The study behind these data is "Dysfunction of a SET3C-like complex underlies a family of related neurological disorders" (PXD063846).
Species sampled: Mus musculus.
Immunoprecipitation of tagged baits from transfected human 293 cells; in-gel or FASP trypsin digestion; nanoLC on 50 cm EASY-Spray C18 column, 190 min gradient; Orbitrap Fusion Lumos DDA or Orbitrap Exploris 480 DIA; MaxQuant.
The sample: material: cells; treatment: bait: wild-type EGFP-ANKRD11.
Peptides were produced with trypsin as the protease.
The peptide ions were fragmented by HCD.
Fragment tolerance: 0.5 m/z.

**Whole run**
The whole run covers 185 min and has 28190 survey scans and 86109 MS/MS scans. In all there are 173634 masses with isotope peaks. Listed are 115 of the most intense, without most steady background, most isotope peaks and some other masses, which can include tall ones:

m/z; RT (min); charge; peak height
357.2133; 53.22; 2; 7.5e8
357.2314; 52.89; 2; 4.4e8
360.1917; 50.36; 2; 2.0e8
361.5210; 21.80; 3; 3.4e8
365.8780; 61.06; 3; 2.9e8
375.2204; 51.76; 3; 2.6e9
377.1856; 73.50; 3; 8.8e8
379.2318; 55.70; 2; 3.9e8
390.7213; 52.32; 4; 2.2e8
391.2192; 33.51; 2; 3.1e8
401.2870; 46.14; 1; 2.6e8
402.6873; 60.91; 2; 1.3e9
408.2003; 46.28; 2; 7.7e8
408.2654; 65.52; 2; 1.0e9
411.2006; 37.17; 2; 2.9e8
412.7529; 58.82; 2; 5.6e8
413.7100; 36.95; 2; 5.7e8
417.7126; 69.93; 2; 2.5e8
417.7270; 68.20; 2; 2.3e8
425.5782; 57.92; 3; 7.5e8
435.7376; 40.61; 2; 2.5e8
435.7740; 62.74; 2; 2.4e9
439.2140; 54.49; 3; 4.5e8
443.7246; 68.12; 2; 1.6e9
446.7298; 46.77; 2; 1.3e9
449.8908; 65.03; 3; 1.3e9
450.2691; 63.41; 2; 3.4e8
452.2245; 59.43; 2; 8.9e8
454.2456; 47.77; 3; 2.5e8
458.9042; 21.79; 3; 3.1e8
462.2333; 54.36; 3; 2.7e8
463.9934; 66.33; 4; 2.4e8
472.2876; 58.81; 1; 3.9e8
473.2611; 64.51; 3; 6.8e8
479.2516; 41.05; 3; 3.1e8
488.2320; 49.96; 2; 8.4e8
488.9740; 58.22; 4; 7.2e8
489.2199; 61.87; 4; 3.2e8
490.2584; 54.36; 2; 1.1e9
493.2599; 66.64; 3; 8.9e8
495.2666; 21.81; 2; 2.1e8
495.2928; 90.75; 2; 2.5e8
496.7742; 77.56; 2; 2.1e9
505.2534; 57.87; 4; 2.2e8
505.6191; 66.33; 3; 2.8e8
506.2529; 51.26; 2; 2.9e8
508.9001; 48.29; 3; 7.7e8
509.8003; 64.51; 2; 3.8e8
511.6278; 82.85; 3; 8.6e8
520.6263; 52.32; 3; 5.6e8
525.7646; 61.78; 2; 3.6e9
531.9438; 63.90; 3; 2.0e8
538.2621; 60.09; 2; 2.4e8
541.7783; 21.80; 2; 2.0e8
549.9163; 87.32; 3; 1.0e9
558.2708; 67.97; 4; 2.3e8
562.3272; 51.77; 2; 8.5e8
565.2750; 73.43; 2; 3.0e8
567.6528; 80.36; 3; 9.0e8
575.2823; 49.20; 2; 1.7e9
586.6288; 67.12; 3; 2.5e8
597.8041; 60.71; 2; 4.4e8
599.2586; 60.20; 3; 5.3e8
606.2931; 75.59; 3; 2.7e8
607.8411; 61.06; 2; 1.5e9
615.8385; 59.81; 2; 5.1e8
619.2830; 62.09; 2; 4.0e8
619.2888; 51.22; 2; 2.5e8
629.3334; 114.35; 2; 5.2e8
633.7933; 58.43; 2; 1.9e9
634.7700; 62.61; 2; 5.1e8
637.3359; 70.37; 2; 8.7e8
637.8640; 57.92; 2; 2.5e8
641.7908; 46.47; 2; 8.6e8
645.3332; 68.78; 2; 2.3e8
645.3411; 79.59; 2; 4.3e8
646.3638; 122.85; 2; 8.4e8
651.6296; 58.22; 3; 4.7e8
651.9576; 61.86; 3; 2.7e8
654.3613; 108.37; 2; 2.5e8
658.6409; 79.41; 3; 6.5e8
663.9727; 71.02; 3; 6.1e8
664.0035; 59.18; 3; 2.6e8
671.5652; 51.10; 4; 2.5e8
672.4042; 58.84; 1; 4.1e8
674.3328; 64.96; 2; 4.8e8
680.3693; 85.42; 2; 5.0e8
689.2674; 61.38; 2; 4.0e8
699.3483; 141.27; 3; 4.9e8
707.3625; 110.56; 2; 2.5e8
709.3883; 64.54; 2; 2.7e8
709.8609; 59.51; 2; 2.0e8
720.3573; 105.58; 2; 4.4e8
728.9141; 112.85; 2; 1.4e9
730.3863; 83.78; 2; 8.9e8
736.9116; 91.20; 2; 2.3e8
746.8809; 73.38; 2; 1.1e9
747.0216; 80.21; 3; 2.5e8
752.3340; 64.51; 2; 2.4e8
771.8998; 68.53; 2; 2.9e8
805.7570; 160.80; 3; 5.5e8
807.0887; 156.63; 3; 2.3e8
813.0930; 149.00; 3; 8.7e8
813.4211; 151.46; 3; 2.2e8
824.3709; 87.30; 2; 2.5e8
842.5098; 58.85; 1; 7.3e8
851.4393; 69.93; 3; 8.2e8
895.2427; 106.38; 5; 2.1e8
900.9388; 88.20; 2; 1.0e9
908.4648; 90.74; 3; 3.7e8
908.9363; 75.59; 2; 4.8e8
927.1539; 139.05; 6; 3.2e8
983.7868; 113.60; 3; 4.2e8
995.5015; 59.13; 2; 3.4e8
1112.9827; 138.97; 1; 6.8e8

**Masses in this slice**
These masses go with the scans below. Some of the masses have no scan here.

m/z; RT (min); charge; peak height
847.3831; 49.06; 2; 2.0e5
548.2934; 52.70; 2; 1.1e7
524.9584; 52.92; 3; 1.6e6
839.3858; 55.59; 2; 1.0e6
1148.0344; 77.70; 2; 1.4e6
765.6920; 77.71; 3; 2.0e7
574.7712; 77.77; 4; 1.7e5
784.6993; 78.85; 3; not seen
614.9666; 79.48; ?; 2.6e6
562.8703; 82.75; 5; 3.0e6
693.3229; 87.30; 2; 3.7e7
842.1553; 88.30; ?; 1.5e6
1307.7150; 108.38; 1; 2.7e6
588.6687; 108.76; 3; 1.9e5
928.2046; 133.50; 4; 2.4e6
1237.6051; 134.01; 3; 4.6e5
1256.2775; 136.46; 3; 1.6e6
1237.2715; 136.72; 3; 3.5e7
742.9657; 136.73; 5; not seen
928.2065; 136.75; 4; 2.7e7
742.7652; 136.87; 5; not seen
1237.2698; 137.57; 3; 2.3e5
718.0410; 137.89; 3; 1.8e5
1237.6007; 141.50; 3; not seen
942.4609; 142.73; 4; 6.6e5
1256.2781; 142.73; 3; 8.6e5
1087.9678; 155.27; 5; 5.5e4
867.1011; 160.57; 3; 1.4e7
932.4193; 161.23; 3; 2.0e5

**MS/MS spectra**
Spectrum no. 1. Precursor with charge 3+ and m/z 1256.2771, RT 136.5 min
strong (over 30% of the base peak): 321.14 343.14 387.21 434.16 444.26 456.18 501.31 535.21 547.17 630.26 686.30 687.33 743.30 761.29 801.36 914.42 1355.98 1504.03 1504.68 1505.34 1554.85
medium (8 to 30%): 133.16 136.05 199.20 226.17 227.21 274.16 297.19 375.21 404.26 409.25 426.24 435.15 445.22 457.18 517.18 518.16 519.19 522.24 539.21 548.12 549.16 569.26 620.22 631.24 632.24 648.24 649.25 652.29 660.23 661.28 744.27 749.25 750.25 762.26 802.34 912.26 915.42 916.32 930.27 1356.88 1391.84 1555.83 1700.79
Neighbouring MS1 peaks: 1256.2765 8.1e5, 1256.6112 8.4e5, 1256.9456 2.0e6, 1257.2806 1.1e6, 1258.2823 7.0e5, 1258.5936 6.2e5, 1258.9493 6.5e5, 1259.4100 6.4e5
Sequences that fit: {"ILC(cam)C(cam)ITPQAPQC(cam)YAEYVTYTGSYLLDGK(cam)PLSK": "doubtful, 30%"}
Interpreted peaks: 136.05: imm(Y) | 199.20: a2 | 227.21: b2 | 274.16: b4++ | 387.21: b3 | 426.24: y4-H2O | 444.26: y4 | 445.22: y4 13C | 519.19: a4 | 547.17: b4 | 548.12: b4 13C | 632.24: a5 | 660.23: b5 | 661.28: b5 13C | 686.30: y6 | 687.33: y6 13C | 743.30: b6-H2O | 744.27: b6-H2O 13C | 761.29: b6 | 762.26: b6 13C | 801.36: y7 | 802.34: y7 13C | 914.42: y8 | 915.42: y8 13C | 1355.98: y23++ | 1504.03: y26++

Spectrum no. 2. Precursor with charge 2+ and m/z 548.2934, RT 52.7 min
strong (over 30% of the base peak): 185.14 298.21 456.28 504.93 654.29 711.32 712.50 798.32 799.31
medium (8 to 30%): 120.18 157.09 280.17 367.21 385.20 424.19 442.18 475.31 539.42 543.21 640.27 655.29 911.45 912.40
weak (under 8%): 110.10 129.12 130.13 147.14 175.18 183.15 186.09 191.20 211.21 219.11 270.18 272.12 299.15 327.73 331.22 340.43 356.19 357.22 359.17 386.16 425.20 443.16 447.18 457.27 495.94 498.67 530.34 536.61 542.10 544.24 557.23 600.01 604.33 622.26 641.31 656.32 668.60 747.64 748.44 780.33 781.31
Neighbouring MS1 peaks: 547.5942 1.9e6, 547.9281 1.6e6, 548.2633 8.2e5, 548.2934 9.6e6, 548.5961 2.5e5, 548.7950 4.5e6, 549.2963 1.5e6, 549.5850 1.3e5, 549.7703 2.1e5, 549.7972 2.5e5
Sequences that fit: {"(cam)-AVAEEPPGLR": "tentative, 40%"}
Interpreted peaks: 129.12: b1 | 157.09: y1-H2O | 175.18: y1 | 424.19: y4-H2O | 442.18: y4 | 443.16: y4 13C | 475.31: y9-H2O++ | 557.23: b5 | 654.29: b6 | 655.29: b6 13C

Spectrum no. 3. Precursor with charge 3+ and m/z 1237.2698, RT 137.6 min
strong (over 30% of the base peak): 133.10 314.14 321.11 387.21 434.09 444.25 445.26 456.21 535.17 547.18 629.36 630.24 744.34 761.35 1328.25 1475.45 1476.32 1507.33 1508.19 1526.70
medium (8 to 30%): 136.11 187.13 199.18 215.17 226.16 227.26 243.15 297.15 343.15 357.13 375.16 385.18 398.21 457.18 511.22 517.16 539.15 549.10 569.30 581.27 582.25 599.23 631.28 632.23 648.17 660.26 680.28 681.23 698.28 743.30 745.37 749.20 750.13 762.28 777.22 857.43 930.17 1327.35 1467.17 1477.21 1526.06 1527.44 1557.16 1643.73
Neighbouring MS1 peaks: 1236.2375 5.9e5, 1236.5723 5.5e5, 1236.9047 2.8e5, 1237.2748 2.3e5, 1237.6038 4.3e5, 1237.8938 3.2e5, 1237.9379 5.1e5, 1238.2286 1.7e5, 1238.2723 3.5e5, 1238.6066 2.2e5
Sequences that fit: {"ILC(cam)C(cam)ITPQAPQC(cam)YAEYVTYTGSYLLDGKPLSK": "fairly confident, 90%"}
Interpreted peaks: 136.11: imm(Y) | 199.18: a2 | 227.26: b2 | 387.21: b3 | 444.25: y4 | 445.26: y4 13C | 547.18: b4 | 581.27: y16+++ | 629.36: y6 | 660.26: b5 | 743.30: b6-H2O | 744.34: y7 | 745.37: y7 13C | 761.35: b6 | 762.28: b6 13C | 857.43: y8 | 1327.35: y23++ | 1475.45: y26++ | 1526.06: y27++

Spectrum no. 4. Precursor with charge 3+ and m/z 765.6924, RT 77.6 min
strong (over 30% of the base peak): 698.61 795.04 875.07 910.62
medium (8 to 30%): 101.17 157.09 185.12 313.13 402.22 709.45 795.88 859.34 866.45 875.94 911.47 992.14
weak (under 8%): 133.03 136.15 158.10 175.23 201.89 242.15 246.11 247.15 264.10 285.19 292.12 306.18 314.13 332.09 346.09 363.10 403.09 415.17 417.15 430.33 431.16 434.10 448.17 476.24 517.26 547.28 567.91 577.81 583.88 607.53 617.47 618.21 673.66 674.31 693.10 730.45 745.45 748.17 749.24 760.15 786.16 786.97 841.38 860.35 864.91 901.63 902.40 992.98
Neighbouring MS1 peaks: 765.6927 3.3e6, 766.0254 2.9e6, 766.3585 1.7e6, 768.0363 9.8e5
Sequences that fit: {"ALQYAC(cam)GNALVC(cam)DNVEDARR": "confident, 99%"}
Interpreted peaks: 136.15: imm(Y) | 157.09: a2 or y1-H2O | 175.23: y1 | 185.12: b2 | 285.19: a3 | 313.13: b3 | 402.22: y3 | 403.09: y3 13C | 430.33: y7++ | 448.17: a4 | 476.24: b4 | 517.26: y4 | 547.28: b5 | 567.91: y9++ | 617.47: y10++ | 698.61: y18-H2O+++ or y18-NH3+++ | 709.45: y12++ | 745.45: y6 | 795.04: y14++ | 859.34: y7 | 875.07: y15++ | 910.62: y16++ | 992.14: y17++

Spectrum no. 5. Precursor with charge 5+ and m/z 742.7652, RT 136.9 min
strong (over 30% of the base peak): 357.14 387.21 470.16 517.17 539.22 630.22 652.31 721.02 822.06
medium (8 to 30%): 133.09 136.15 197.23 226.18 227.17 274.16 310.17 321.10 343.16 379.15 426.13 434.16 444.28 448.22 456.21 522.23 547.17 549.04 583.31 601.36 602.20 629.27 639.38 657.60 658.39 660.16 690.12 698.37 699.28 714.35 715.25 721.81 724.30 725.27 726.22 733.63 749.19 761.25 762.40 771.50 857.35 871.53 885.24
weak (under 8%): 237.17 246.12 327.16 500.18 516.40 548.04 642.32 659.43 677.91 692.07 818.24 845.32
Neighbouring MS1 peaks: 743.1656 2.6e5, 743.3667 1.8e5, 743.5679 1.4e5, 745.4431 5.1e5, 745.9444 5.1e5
The same neutral mass as scan 3, at another charge. Recurring here: that scan's b3, b4, b5, b6, y4, y6 and y8.
Sequences that fit: {"ILC(cam)C(cam)ITPQAPQC(cam)YAEYVTYTGSYLLDGKPLSK": "fairly confident, 90%"}
Interpreted peaks: 136.15: imm(Y) | 387.21: b3 | 444.28: y4 | 547.17: b4 | 548.04: b4 13C | 629.27: y6 | 639.38: y12++ | 642.32: b5-H2O | 660.16: b5 | 690.12: y13++ | 761.25: b6 | 771.50: y14++ | 822.06: y15++ | 857.35: y8 | 871.53: y16++

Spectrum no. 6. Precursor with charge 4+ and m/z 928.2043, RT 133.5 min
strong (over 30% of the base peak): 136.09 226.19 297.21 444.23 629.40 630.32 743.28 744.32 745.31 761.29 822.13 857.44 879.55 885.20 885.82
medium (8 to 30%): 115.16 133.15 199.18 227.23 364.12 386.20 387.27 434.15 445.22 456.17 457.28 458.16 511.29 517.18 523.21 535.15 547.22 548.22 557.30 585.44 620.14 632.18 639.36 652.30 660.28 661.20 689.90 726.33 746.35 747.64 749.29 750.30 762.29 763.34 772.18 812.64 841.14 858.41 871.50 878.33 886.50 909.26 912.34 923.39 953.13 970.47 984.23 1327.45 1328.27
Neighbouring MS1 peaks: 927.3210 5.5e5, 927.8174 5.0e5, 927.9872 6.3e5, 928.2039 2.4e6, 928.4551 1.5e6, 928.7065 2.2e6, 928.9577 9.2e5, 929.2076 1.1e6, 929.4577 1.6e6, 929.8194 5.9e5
The same neutral mass as scan 3, at another charge, but 4 min earlier. The peaks in common include that scan's b4, b5, b6, y4, y6, y7, y8 and y23++.
Sequences that fit: {"ILC(cam)C(cam)ITPQAPQC(cam)YAEYVTYTGSYLLDGKPLSK": "confident, 99%"}
Interpreted peaks: 136.09: imm(Y) | 199.18: a2 | 387.27: b3 | 444.23: y4 | 445.22: y4 13C | 547.22: b4 | 629.40: y6 | 630.32: y6 13C | 639.36: y12++ | 660.28: b5 | 689.90: y13++ | 726.33: y7-H2O | 743.28: b6-H2O | 744.32: y7 | 745.31: y7 13C | 761.29: b6 | 762.29: b6 13C | 822.13: y15++ | 857.44: y8 | 871.50: y16++ | 885.20: y23+++ | 953.13: y17++ | 970.47: y9 | 1327.45: y23++

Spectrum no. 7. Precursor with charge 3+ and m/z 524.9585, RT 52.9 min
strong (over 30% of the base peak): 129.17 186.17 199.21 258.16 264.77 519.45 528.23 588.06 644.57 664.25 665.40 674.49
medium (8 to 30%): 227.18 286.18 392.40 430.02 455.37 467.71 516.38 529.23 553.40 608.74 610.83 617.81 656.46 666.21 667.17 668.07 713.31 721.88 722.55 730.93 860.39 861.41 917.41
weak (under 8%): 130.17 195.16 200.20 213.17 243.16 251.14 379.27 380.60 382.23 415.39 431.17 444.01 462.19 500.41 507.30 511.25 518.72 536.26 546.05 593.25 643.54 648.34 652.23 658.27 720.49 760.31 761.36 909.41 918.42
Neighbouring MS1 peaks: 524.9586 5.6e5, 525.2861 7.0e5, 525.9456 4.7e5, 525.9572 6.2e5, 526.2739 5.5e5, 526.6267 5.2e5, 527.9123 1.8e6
Sequences that fit: {"D(cam)LIHGAPVGKPAANR": "doubtful, 35%", "(cam)-DLIHGAPVGKPAANR": "doubtful, 25%"}
The site of the modification is ambiguous.
Interpreted peaks under the best match: 258.16: a2 | 264.77: y5++ | 286.18: b2 | 392.40: y12+++ | 455.37: y9++ | 467.71: y14+++ | 519.45: y11++ | 528.23: y5 | 529.23: y5 13C | 536.26: b4 | 588.06: y12++ | 593.25: b5 | 644.57: y13++ | 656.46: y6 | 664.25: b6 | 713.31: y7 | 761.36: b7 | 860.39: b8 | 861.41: b8 13C | 909.41: y9 | 917.41: b9 | 918.42: b9 13C

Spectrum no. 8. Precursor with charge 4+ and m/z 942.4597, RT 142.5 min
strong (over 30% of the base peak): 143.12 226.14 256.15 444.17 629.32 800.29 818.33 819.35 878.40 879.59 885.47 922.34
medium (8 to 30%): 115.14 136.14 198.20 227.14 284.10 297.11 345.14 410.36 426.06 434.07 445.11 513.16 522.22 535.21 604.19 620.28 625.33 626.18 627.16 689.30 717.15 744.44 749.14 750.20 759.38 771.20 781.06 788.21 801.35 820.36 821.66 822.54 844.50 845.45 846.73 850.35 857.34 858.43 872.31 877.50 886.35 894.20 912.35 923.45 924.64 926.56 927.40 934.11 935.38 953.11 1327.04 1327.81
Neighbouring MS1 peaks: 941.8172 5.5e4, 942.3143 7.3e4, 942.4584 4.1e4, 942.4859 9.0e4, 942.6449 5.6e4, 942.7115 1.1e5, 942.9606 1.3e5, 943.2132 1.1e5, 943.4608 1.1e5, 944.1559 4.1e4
Sequences that fit: {"(cam)-ILC(cam)C(cam)ITPQAPQC(cam)YAEYVTYTGSYLLDGKPLSK": "doubtful, 35%"}
Interpreted peaks: 136.14: imm(Y) | 143.12: a1 | 256.15: a2 | 284.10: b2 | 444.17: y4 or b3 | 604.19: b4 | 629.32: y6 | 689.30: a5 | 717.15: b5 | 744.44: y7 | 800.29: b6-H2O | 801.35: b6-H2O 13C | 818.33: b6 | 819.35: b6 13C | 857.34: y8 | 885.47: y23+++ | 953.11: y17++ | 1327.04: y23++

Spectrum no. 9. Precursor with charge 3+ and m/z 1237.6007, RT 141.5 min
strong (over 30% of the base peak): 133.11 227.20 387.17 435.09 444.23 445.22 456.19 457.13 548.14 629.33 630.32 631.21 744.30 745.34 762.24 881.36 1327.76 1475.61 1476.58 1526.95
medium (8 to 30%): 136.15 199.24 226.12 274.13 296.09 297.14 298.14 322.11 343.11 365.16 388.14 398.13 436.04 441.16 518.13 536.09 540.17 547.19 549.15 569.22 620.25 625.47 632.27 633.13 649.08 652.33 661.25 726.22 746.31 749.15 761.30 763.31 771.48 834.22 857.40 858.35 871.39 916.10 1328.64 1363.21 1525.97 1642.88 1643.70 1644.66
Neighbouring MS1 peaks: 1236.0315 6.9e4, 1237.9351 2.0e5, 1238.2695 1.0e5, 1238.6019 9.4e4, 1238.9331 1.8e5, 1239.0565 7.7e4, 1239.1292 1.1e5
Compared with scan 5, this peptide measures about 0.99 Da heavier. The peaks in common include scan 5's b3, b4, b6, y4, y6, y8, y14++ and y16++.
Sequences that fit: {"ILC(cam)C(cam)ITPQAPQ(deam)C(cam)YAEYVTYTGSYLLDGKPLSK": "leaning, 75%"}
Interpreted peaks: 136.15: imm(Y) | 227.20: b2 | 274.13: b4++ | 387.17: b3 | 388.14: b3 13C | 444.23: y4 | 547.19: b4 | 629.33: y6 | 630.32: y6 13C | 744.30: y7 | 745.34: y7 13C | 761.30: b6 | 771.48: y14++ | 857.40: y8 | 871.39: y16++ | 1327.76: y23++ | 1363.21: y24++ | 1475.61: y26++ | 1642.88: y15

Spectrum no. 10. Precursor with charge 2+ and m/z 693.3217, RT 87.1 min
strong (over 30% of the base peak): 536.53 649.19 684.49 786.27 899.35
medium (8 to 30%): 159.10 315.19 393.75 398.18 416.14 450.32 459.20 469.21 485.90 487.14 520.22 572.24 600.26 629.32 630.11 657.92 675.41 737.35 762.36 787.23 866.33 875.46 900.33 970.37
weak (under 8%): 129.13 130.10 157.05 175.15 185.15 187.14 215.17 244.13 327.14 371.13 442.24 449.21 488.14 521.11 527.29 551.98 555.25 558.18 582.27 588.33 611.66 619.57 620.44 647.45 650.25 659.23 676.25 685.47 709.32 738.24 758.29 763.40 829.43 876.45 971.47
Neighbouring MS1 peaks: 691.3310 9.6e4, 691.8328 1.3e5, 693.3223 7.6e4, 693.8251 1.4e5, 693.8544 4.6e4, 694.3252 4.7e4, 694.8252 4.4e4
Sequences that fit: {"AGWTALHEAC(cam)NR": "confident, 99%"}
Interpreted peaks: 129.13: b2 | 157.05: y1-H2O | 159.10: imm(W) | 175.15: y1 | 315.19: b3 | 393.75: y6++ | 398.18: b4-H2O | 416.14: b4 | 449.21: y3 | 450.32: y7++ | 459.20: a5 | 469.21: b5-H2O | 485.90: y8++ | 487.14: b5 | 488.14: b5 13C | 520.22: y4 | 521.11: y4 13C | 536.53: y9++ | 572.24: a6 | 582.27: b6-H2O | 600.26: b6 | 629.32: y10++ | 649.19: y5 | 650.25: y5 13C | 657.92: y11++ | 684.49: parent-H2O++ | 709.32: a7 | 737.35: b7 | 738.24: b7 13C | 786.27: y6 | 787.23: y6 13C | 866.33: b8 | 899.35: y7 | 900.33: y7 13C | 970.37: y8 | 971.47: y8 13C

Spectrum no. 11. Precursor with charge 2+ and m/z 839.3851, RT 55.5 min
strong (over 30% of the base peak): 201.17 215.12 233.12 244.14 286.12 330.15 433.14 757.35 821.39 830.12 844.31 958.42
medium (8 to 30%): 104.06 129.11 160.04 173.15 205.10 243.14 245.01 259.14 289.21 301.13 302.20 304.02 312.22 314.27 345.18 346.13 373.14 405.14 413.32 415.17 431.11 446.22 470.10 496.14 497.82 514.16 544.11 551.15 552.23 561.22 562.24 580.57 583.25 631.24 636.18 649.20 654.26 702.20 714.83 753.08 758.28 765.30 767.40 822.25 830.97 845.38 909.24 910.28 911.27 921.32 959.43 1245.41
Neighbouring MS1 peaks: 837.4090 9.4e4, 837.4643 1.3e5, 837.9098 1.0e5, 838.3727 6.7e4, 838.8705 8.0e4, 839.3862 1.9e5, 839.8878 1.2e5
Sequences that fit: {"MTAEESANSPVDTTPK": "confident, 99%"}
Interpreted peaks: 129.11: y1-H2O | 205.10: a2 | 215.12: b2-H2O | 233.12: b2 | 244.14: y2 | 286.12: b3-H2O | 304.02: b3 | 345.18: y3 | 405.14: a4 | 415.17: b4-H2O | 433.14: b4 | 446.22: y4 | 544.11: b5-H2O | 561.22: y5 | 631.24: b6-H2O | 649.20: b6 | 702.20: b7-H2O | 757.35: y7 | 758.28: y7 13C | 830.12: parent-H2O++ | 844.31: y8 | 845.38: y8 13C | 921.32: b9 | 958.42: y9 | 959.43: y9 13C

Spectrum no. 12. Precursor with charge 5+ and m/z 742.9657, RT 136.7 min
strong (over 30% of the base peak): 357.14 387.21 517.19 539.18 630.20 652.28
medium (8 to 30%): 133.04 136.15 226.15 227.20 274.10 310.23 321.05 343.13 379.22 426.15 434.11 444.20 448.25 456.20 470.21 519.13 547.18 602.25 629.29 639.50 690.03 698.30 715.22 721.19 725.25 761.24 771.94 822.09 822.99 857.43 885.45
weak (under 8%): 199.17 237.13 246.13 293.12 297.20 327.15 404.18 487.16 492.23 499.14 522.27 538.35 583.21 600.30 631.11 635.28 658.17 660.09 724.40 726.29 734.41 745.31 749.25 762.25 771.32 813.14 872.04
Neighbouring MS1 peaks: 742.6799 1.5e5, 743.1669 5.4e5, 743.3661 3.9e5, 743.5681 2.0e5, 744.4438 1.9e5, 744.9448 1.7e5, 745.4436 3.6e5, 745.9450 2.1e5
Sequences that fit: {"ILC(cam)C(cam)ITPQAPQC(cam)YAEYVTYTGSYLLDGKPLSK via the M+1 peak": "fairly confident, 90%"}
Interpreted peaks: 136.15: imm(Y) | 199.17: a2 | 387.21: b3 | 426.15: y4-H2O | 444.20: y4 | 547.18: b4 | 629.29: y6 | 639.50: y12++ | 660.09: b5 | 690.03: y13++ | 761.24: b6 | 762.25: b6 13C | 771.32: y14++ | 822.09: y15++ | 857.43: y8

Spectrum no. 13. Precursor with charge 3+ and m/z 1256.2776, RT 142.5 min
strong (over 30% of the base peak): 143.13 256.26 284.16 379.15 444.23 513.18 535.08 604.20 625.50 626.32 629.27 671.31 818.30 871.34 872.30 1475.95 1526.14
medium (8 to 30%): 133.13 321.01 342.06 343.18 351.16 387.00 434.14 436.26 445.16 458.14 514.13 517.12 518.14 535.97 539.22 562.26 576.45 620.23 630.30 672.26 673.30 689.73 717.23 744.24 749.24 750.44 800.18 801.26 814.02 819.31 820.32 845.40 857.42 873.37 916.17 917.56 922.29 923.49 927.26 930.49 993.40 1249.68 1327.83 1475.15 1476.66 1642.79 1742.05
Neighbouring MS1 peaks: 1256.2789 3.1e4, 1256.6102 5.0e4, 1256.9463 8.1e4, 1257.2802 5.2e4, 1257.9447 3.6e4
Sequences that fit: {"(cam)-ILC(cam)C(cam)ITPQAPQC(cam)YAEYVTYTGSYLLDGKPLSK": "tentative, 40%"}
Interpreted peaks: 143.13: a1 | 256.26: a2 | 284.16: b2 | 444.23: y4 | 445.16: y4 13C | 458.14: b7++ | 604.20: b4 | 629.27: y6 | 630.30: y6 13C | 689.73: y13++ | 717.23: b5 | 744.24: y7 | 818.30: b6 | 819.31: b6 13C | 857.42: y8 | 871.34: y16++ | 1475.15: y26++ | 1526.14: y27++ | 1642.79: y15 | 1742.05: y30++ or y16

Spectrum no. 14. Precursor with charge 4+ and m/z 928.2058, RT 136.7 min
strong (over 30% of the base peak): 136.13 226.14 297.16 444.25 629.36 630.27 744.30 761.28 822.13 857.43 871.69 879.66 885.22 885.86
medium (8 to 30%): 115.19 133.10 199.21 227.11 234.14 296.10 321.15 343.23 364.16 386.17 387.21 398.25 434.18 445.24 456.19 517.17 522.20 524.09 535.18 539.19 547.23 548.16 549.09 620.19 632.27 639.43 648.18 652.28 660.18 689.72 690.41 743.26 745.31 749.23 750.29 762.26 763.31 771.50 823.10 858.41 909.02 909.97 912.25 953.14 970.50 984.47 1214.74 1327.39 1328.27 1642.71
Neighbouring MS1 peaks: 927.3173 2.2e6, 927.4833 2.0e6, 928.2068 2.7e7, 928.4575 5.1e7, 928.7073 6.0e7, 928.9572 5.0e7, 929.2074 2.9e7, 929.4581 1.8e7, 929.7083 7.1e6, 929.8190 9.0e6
The same neutral mass as scan 5, at another charge and at about the same time. Recurring here: scan 5's b6, y4, y6, y8, y12++, y14++, y15++ and y16++.
Sequences that fit: {"ILC(cam)C(cam)ITPQAPQC(cam)YAEYVTYTGSYLLDGKPLSK": "confident, 99%"}
Interpreted peaks: 136.13: imm(Y) | 199.21: a2 | 234.14: y2 | 387.21: b3 | 444.25: y4 | 445.24: y4 13C | 547.23: b4 | 548.16: b4 13C | 629.36: y6 | 632.27: a5 | 639.43: y12++ | 660.18: b5 | 743.26: b6-H2O | 744.30: y7 | 745.31: y7 13C | 761.28: b6 | 762.26: b6 13C | 771.50: y14++ | 822.13: y15++ | 857.43: y8 | 871.69: y16++ | 885.22: y23+++ | 909.02: y24+++ | 953.14: y17++ | 970.50: y9 | 1214.74: y21++ | 1327.39: y23++ | 1642.71: y15

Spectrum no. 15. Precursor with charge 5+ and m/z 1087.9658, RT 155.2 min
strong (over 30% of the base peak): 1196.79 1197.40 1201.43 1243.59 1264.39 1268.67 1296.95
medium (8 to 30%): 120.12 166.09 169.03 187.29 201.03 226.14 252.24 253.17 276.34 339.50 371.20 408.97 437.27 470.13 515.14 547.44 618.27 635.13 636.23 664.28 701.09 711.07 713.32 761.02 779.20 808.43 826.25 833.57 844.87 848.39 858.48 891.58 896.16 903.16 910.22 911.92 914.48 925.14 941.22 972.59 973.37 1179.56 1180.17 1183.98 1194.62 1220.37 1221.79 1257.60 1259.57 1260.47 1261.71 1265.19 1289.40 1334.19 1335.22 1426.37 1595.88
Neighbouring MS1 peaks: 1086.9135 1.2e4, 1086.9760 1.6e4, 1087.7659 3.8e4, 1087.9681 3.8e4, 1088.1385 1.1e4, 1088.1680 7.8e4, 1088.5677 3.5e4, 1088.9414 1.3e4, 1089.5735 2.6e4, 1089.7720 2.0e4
Sequences that fit: not identified

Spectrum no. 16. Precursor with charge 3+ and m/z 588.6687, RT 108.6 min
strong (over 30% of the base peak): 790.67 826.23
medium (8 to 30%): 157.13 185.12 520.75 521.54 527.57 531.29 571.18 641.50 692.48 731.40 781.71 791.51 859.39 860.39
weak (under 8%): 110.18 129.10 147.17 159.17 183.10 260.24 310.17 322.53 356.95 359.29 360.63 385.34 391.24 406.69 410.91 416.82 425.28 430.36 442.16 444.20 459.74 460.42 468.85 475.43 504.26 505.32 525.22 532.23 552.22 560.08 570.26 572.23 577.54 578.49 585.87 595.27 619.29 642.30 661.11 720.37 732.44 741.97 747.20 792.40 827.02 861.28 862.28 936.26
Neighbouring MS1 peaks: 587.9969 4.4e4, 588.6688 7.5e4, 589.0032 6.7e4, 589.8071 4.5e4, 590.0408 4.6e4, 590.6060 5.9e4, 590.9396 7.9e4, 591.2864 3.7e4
Sequences that fit: {"IAPVH(cam)IDTESISALIK": "leaning, 65%", "IAPVHID(cam)TESISALIK": "doubtful, 5%"}
The site of the modification is ambiguous.
Interpreted peaks under the best match: 129.10: y1-H2O | 147.17: y1 | 157.13: a2 | 185.12: b2 | 260.24: y2 | 527.57: y14+++ | 531.29: y5 | 532.23: y5 13C | 595.27: y11++ | 692.48: y12++ | 731.40: y7 | 732.44: y7 13C | 741.97: y13++ | 790.67: y14++ | 826.23: y15++

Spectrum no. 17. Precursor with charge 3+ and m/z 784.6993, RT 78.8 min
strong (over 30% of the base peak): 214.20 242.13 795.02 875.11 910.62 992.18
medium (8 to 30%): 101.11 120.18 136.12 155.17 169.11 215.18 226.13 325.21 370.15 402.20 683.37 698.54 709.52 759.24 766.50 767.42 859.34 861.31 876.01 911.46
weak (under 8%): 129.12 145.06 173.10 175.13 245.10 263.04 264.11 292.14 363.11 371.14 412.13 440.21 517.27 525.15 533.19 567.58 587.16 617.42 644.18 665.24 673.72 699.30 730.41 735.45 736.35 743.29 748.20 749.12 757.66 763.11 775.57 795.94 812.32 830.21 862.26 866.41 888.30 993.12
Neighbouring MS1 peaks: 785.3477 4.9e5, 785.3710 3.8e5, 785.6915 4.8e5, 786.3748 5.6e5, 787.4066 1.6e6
Compared with scan 4, this peptide measures about 57.02 Da heavier. The peaks in common include scan 4's y4, y7, y10++, y12++, y14++, y15++, y16++ and y17++. Shifted by that mass: scan 4's b2 to 242.13, b3 to 370.15, b4 to 533.19.
Sequences that fit: {"(cam)-ALQYAC(cam)GNALVC(cam)DNVEDARR": "fairly confident, 85%"}
Interpreted peaks: 101.11: a1 | 129.12: b1 | 136.12: imm(Y) | 175.13: y1 | 214.20: a2 | 242.13: b2 | 370.15: b3 | 371.14: b3 13C | 402.20: y3 | 517.27: y4 | 533.19: b4 | 617.42: y10++ | 673.72: y11++ | 709.52: y12++ | 766.50: y13++ | 795.02: y14++ | 859.34: y7 | 875.11: y15++ | 910.62: y16++ | 992.18: y17++

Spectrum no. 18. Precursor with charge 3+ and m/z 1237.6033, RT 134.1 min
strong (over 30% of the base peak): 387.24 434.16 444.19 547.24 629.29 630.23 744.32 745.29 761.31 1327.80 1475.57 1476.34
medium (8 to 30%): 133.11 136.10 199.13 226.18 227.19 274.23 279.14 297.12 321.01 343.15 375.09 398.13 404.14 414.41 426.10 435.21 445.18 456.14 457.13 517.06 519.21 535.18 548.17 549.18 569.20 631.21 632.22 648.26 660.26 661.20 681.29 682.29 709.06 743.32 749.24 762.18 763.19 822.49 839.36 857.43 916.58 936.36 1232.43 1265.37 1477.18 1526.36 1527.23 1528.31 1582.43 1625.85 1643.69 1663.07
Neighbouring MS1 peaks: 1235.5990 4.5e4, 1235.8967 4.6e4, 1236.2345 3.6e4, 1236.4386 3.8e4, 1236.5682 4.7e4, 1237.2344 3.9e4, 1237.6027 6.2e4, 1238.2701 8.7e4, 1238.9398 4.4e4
Sequences that fit: {"ILC(cam)C(cam)ITPQAPQ(deam)C(cam)YAEYVTYTGSYLLDGKPLSK": "doubtful, 15%", "ILC(cam)C(cam)ITPQAPQC(cam)YAEYVTYTGSYLLDGKPLSK via the M+1 peak": "doubtful, 10%"}
Either deamidation, or the instrument picked a heavier isotope.
Interpreted peaks under the best match: 136.10: imm(Y) | 199.13: a2 | 227.19: b2 | 274.23: b4++ | 387.24: b3 | 444.19: y4 | 445.18: y4 13C | 519.21: a4 | 547.24: b4 | 548.17: b4 13C | 629.29: y6 | 630.23: y6 13C | 660.26: b5 | 743.32: b6-H2O | 744.32: y7 | 745.29: y7 13C | 761.31: b6 | 762.18: b6 13C | 839.36: y8-H2O or b14++ | 857.43: y8 | 1327.80: y23++ | 1475.57: y26++ | 1526.36: y27++ | 1663.07: y29++

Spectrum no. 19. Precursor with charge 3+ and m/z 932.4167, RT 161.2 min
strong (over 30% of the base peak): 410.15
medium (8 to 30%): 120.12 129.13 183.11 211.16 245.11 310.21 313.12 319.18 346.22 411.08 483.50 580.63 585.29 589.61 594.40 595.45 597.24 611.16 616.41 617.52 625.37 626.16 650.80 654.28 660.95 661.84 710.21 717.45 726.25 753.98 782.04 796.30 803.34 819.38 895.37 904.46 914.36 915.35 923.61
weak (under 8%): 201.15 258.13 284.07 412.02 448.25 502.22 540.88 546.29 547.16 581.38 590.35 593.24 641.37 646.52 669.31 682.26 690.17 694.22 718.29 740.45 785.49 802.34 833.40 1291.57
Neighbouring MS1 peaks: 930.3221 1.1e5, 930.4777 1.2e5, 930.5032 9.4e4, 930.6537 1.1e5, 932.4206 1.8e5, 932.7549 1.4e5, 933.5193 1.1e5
Sequences that fit: {"AELRPDFFDSAAIIEDDSGFGMPM(ox)F via the M+1 peak": "confident, 98%"}
Interpreted peaks: 120.12: imm(F) | 183.11: b2-H2O | 201.15: b2 | 284.07: b5++ | 313.12: y2 | 410.15: y3 | 411.08: y3 13C | 546.29: b9++ | 625.37: b11++ | 654.28: a6 | 660.95: b12++ | 682.26: b6 | 717.45: b13++ | 802.34: y7

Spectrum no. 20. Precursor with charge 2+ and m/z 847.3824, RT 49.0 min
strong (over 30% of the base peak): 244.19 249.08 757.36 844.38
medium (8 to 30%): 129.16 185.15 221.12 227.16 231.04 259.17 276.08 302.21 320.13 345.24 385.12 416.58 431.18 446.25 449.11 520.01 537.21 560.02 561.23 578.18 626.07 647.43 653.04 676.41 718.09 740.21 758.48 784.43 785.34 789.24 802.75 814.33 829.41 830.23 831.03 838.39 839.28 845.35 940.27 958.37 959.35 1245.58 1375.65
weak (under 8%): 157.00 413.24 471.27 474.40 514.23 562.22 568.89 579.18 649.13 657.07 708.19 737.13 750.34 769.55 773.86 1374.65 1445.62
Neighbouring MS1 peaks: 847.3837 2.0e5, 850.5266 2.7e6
Relative to scan 11, the neutral mass is about 15.99 Da heavier. Recurring here: that scan's y2, y3, y4, y5, y7, y8 and y9. Shifted by that mass: that scan's b2 to 249.08, b3 to 320.13, b4 to 449.11.
Sequences that fit: {"M(ox)TAEESANSPVDTTPK": "confident, 99%"}
Interpreted peaks: 129.16: y1-H2O | 221.12: a2 | 227.16: y2-NH3 | 231.04: b2-H2O | 244.19: y2 | 249.08: b2 | 302.21: b3-H2O | 320.13: b3 | 345.24: y3 | 431.18: b4-H2O | 446.25: y4 | 449.11: b4 | 561.23: y5 | 562.22: y5 13C | 578.18: b5 | 708.19: a7 | 757.36: y7 | 758.48: y7 13C | 773.86: y15++ | 838.39: parent-H2O++ | 844.38: y8 | 845.35: y8 13C | 958.37: y9 | 1245.58: y12 | 1374.65: y13 | 1375.65: y13 13C | 1445.62: y14

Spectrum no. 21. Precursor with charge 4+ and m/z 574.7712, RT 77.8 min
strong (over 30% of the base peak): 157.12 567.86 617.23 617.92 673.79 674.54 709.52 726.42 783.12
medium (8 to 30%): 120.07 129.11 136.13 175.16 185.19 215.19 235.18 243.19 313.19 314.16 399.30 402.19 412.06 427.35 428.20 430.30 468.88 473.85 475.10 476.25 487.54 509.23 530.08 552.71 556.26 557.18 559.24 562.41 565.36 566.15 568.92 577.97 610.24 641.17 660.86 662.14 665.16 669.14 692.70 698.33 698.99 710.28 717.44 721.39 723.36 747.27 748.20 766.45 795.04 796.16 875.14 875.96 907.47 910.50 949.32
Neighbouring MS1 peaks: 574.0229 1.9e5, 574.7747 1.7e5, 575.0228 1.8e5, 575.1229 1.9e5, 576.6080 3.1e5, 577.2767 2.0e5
Sequences that fit: {"ALQYAC(cam)GNALVC(cam)DNVEDARR via the M+1 peak": "confident, 99%"}
Interpreted peaks: 136.13: imm(Y) | 157.12: a2 or y1-H2O | 175.16: y1 | 185.19: b2 | 313.19: b3 | 314.16: y2-NH3 | 402.19: y3 | 476.25: b4 | 567.86: y9++ | 617.23: y10++ | 673.79: y11++ | 709.52: y12++ | 747.27: b7-NH3 | 766.45: y13++ | 795.04: y14++ | 875.14: y15++ | 910.50: y16++ | 949.32: b9

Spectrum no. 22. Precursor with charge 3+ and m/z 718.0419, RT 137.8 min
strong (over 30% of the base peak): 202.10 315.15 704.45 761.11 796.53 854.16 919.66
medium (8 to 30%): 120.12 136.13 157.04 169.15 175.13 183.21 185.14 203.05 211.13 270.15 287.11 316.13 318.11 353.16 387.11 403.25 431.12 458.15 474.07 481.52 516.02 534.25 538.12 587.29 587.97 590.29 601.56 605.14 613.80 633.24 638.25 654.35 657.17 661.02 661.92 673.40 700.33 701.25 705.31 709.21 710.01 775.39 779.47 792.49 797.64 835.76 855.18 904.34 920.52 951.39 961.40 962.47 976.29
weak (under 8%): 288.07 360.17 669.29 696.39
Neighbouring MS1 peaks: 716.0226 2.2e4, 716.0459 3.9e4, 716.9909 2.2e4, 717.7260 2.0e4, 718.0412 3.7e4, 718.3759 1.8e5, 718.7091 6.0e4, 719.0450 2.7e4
Sequences that fit: {"SNLMDAISFVLGEK(cam)TSNLR": "leaning, 75%"}
Interpreted peaks: 120.12: imm(F) | 157.04: y1-H2O | 175.13: y1 | 202.10: b2 | 270.15: y2-H2O | 287.11: a3 | 315.15: b3 | 587.29: y10++ or b11-H2O++ | 590.29: y5 | 661.02: y11++ | 704.45: y12++ | 761.11: y13++ | 775.39: y6 | 796.53: y14++ | 854.16: y15++ | 904.34: y7 | 919.66: y16++ | 961.40: y8 or b9-H2O | 976.29: y17++

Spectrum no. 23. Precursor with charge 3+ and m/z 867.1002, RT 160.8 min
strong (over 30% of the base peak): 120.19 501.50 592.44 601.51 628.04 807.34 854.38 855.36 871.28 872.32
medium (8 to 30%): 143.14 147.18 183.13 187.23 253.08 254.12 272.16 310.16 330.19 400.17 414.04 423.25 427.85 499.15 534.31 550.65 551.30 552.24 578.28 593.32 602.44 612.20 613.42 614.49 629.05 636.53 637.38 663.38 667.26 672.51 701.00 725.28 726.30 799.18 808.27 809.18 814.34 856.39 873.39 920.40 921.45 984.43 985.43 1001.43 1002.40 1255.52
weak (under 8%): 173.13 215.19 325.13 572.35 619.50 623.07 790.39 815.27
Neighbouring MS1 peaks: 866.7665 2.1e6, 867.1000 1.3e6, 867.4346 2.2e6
Sequences that fit: unassigned

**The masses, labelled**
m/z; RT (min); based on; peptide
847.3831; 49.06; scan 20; M(ox)TAEESANSPVDTTPK
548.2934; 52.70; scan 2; (cam)-AVAEEPPGLR (only a guess)
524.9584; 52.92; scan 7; D(cam)LIHGAPVGKPAANR (only a guess)
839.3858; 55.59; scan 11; MTAEESANSPVDTTPK
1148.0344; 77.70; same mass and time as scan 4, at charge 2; ALQYAC(cam)GNALVC(cam)DNVEDARR
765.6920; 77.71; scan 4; ALQYAC(cam)GNALVC(cam)DNVEDARR
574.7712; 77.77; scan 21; ALQYAC(cam)GNALVC(cam)DNVEDARR via the M+1 peak
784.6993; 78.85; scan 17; (cam)-ALQYAC(cam)GNALVC(cam)DNVEDARR
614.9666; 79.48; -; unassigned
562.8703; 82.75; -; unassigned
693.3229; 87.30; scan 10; AGWTALHEAC(cam)NR
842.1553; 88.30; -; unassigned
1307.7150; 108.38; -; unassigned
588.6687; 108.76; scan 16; IAPVH(cam)IDTESISALIK (uncertain)
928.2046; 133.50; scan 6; ILC(cam)C(cam)ITPQAPQC(cam)YAEYVTYTGSYLLDGKPLSK
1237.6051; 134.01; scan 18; ILC(cam)C(cam)ITPQAPQ(deam)C(cam)YAEYVTYTGSYLLDGKPLSK (only a guess)
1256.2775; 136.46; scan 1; ILC(cam)C(cam)ITPQAPQC(cam)YAEYVTYTGSYLLDGK(cam)PLSK (only a guess)
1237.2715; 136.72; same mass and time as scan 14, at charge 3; ILC(cam)C(cam)ITPQAPQC(cam)YAEYVTYTGSYLLDGKPLSK
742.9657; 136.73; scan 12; ILC(cam)C(cam)ITPQAPQC(cam)YAEYVTYTGSYLLDGKPLSK via the M+1 peak
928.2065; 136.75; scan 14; ILC(cam)C(cam)ITPQAPQC(cam)YAEYVTYTGSYLLDGKPLSK
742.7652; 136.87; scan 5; ILC(cam)C(cam)ITPQAPQC(cam)YAEYVTYTGSYLLDGKPLSK
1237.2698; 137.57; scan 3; ILC(cam)C(cam)ITPQAPQC(cam)YAEYVTYTGSYLLDGKPLSK
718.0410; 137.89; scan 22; SNLMDAISFVLGEK(cam)TSNLR (uncertain)
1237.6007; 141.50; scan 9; ILC(cam)C(cam)ITPQAPQ(deam)C(cam)YAEYVTYTGSYLLDGKPLSK (uncertain)
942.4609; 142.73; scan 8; (cam)-ILC(cam)C(cam)ITPQAPQC(cam)YAEYVTYTGSYLLDGKPLSK (only a guess)
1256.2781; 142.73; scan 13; (cam)-ILC(cam)C(cam)ITPQAPQC(cam)YAEYVTYTGSYLLDGKPLSK (only a guess)
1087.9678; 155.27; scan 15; unassigned
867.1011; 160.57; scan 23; unassigned
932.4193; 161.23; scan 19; AELRPDFFDSAAIIEDDSGFGMPM(ox)F via the M+1 peak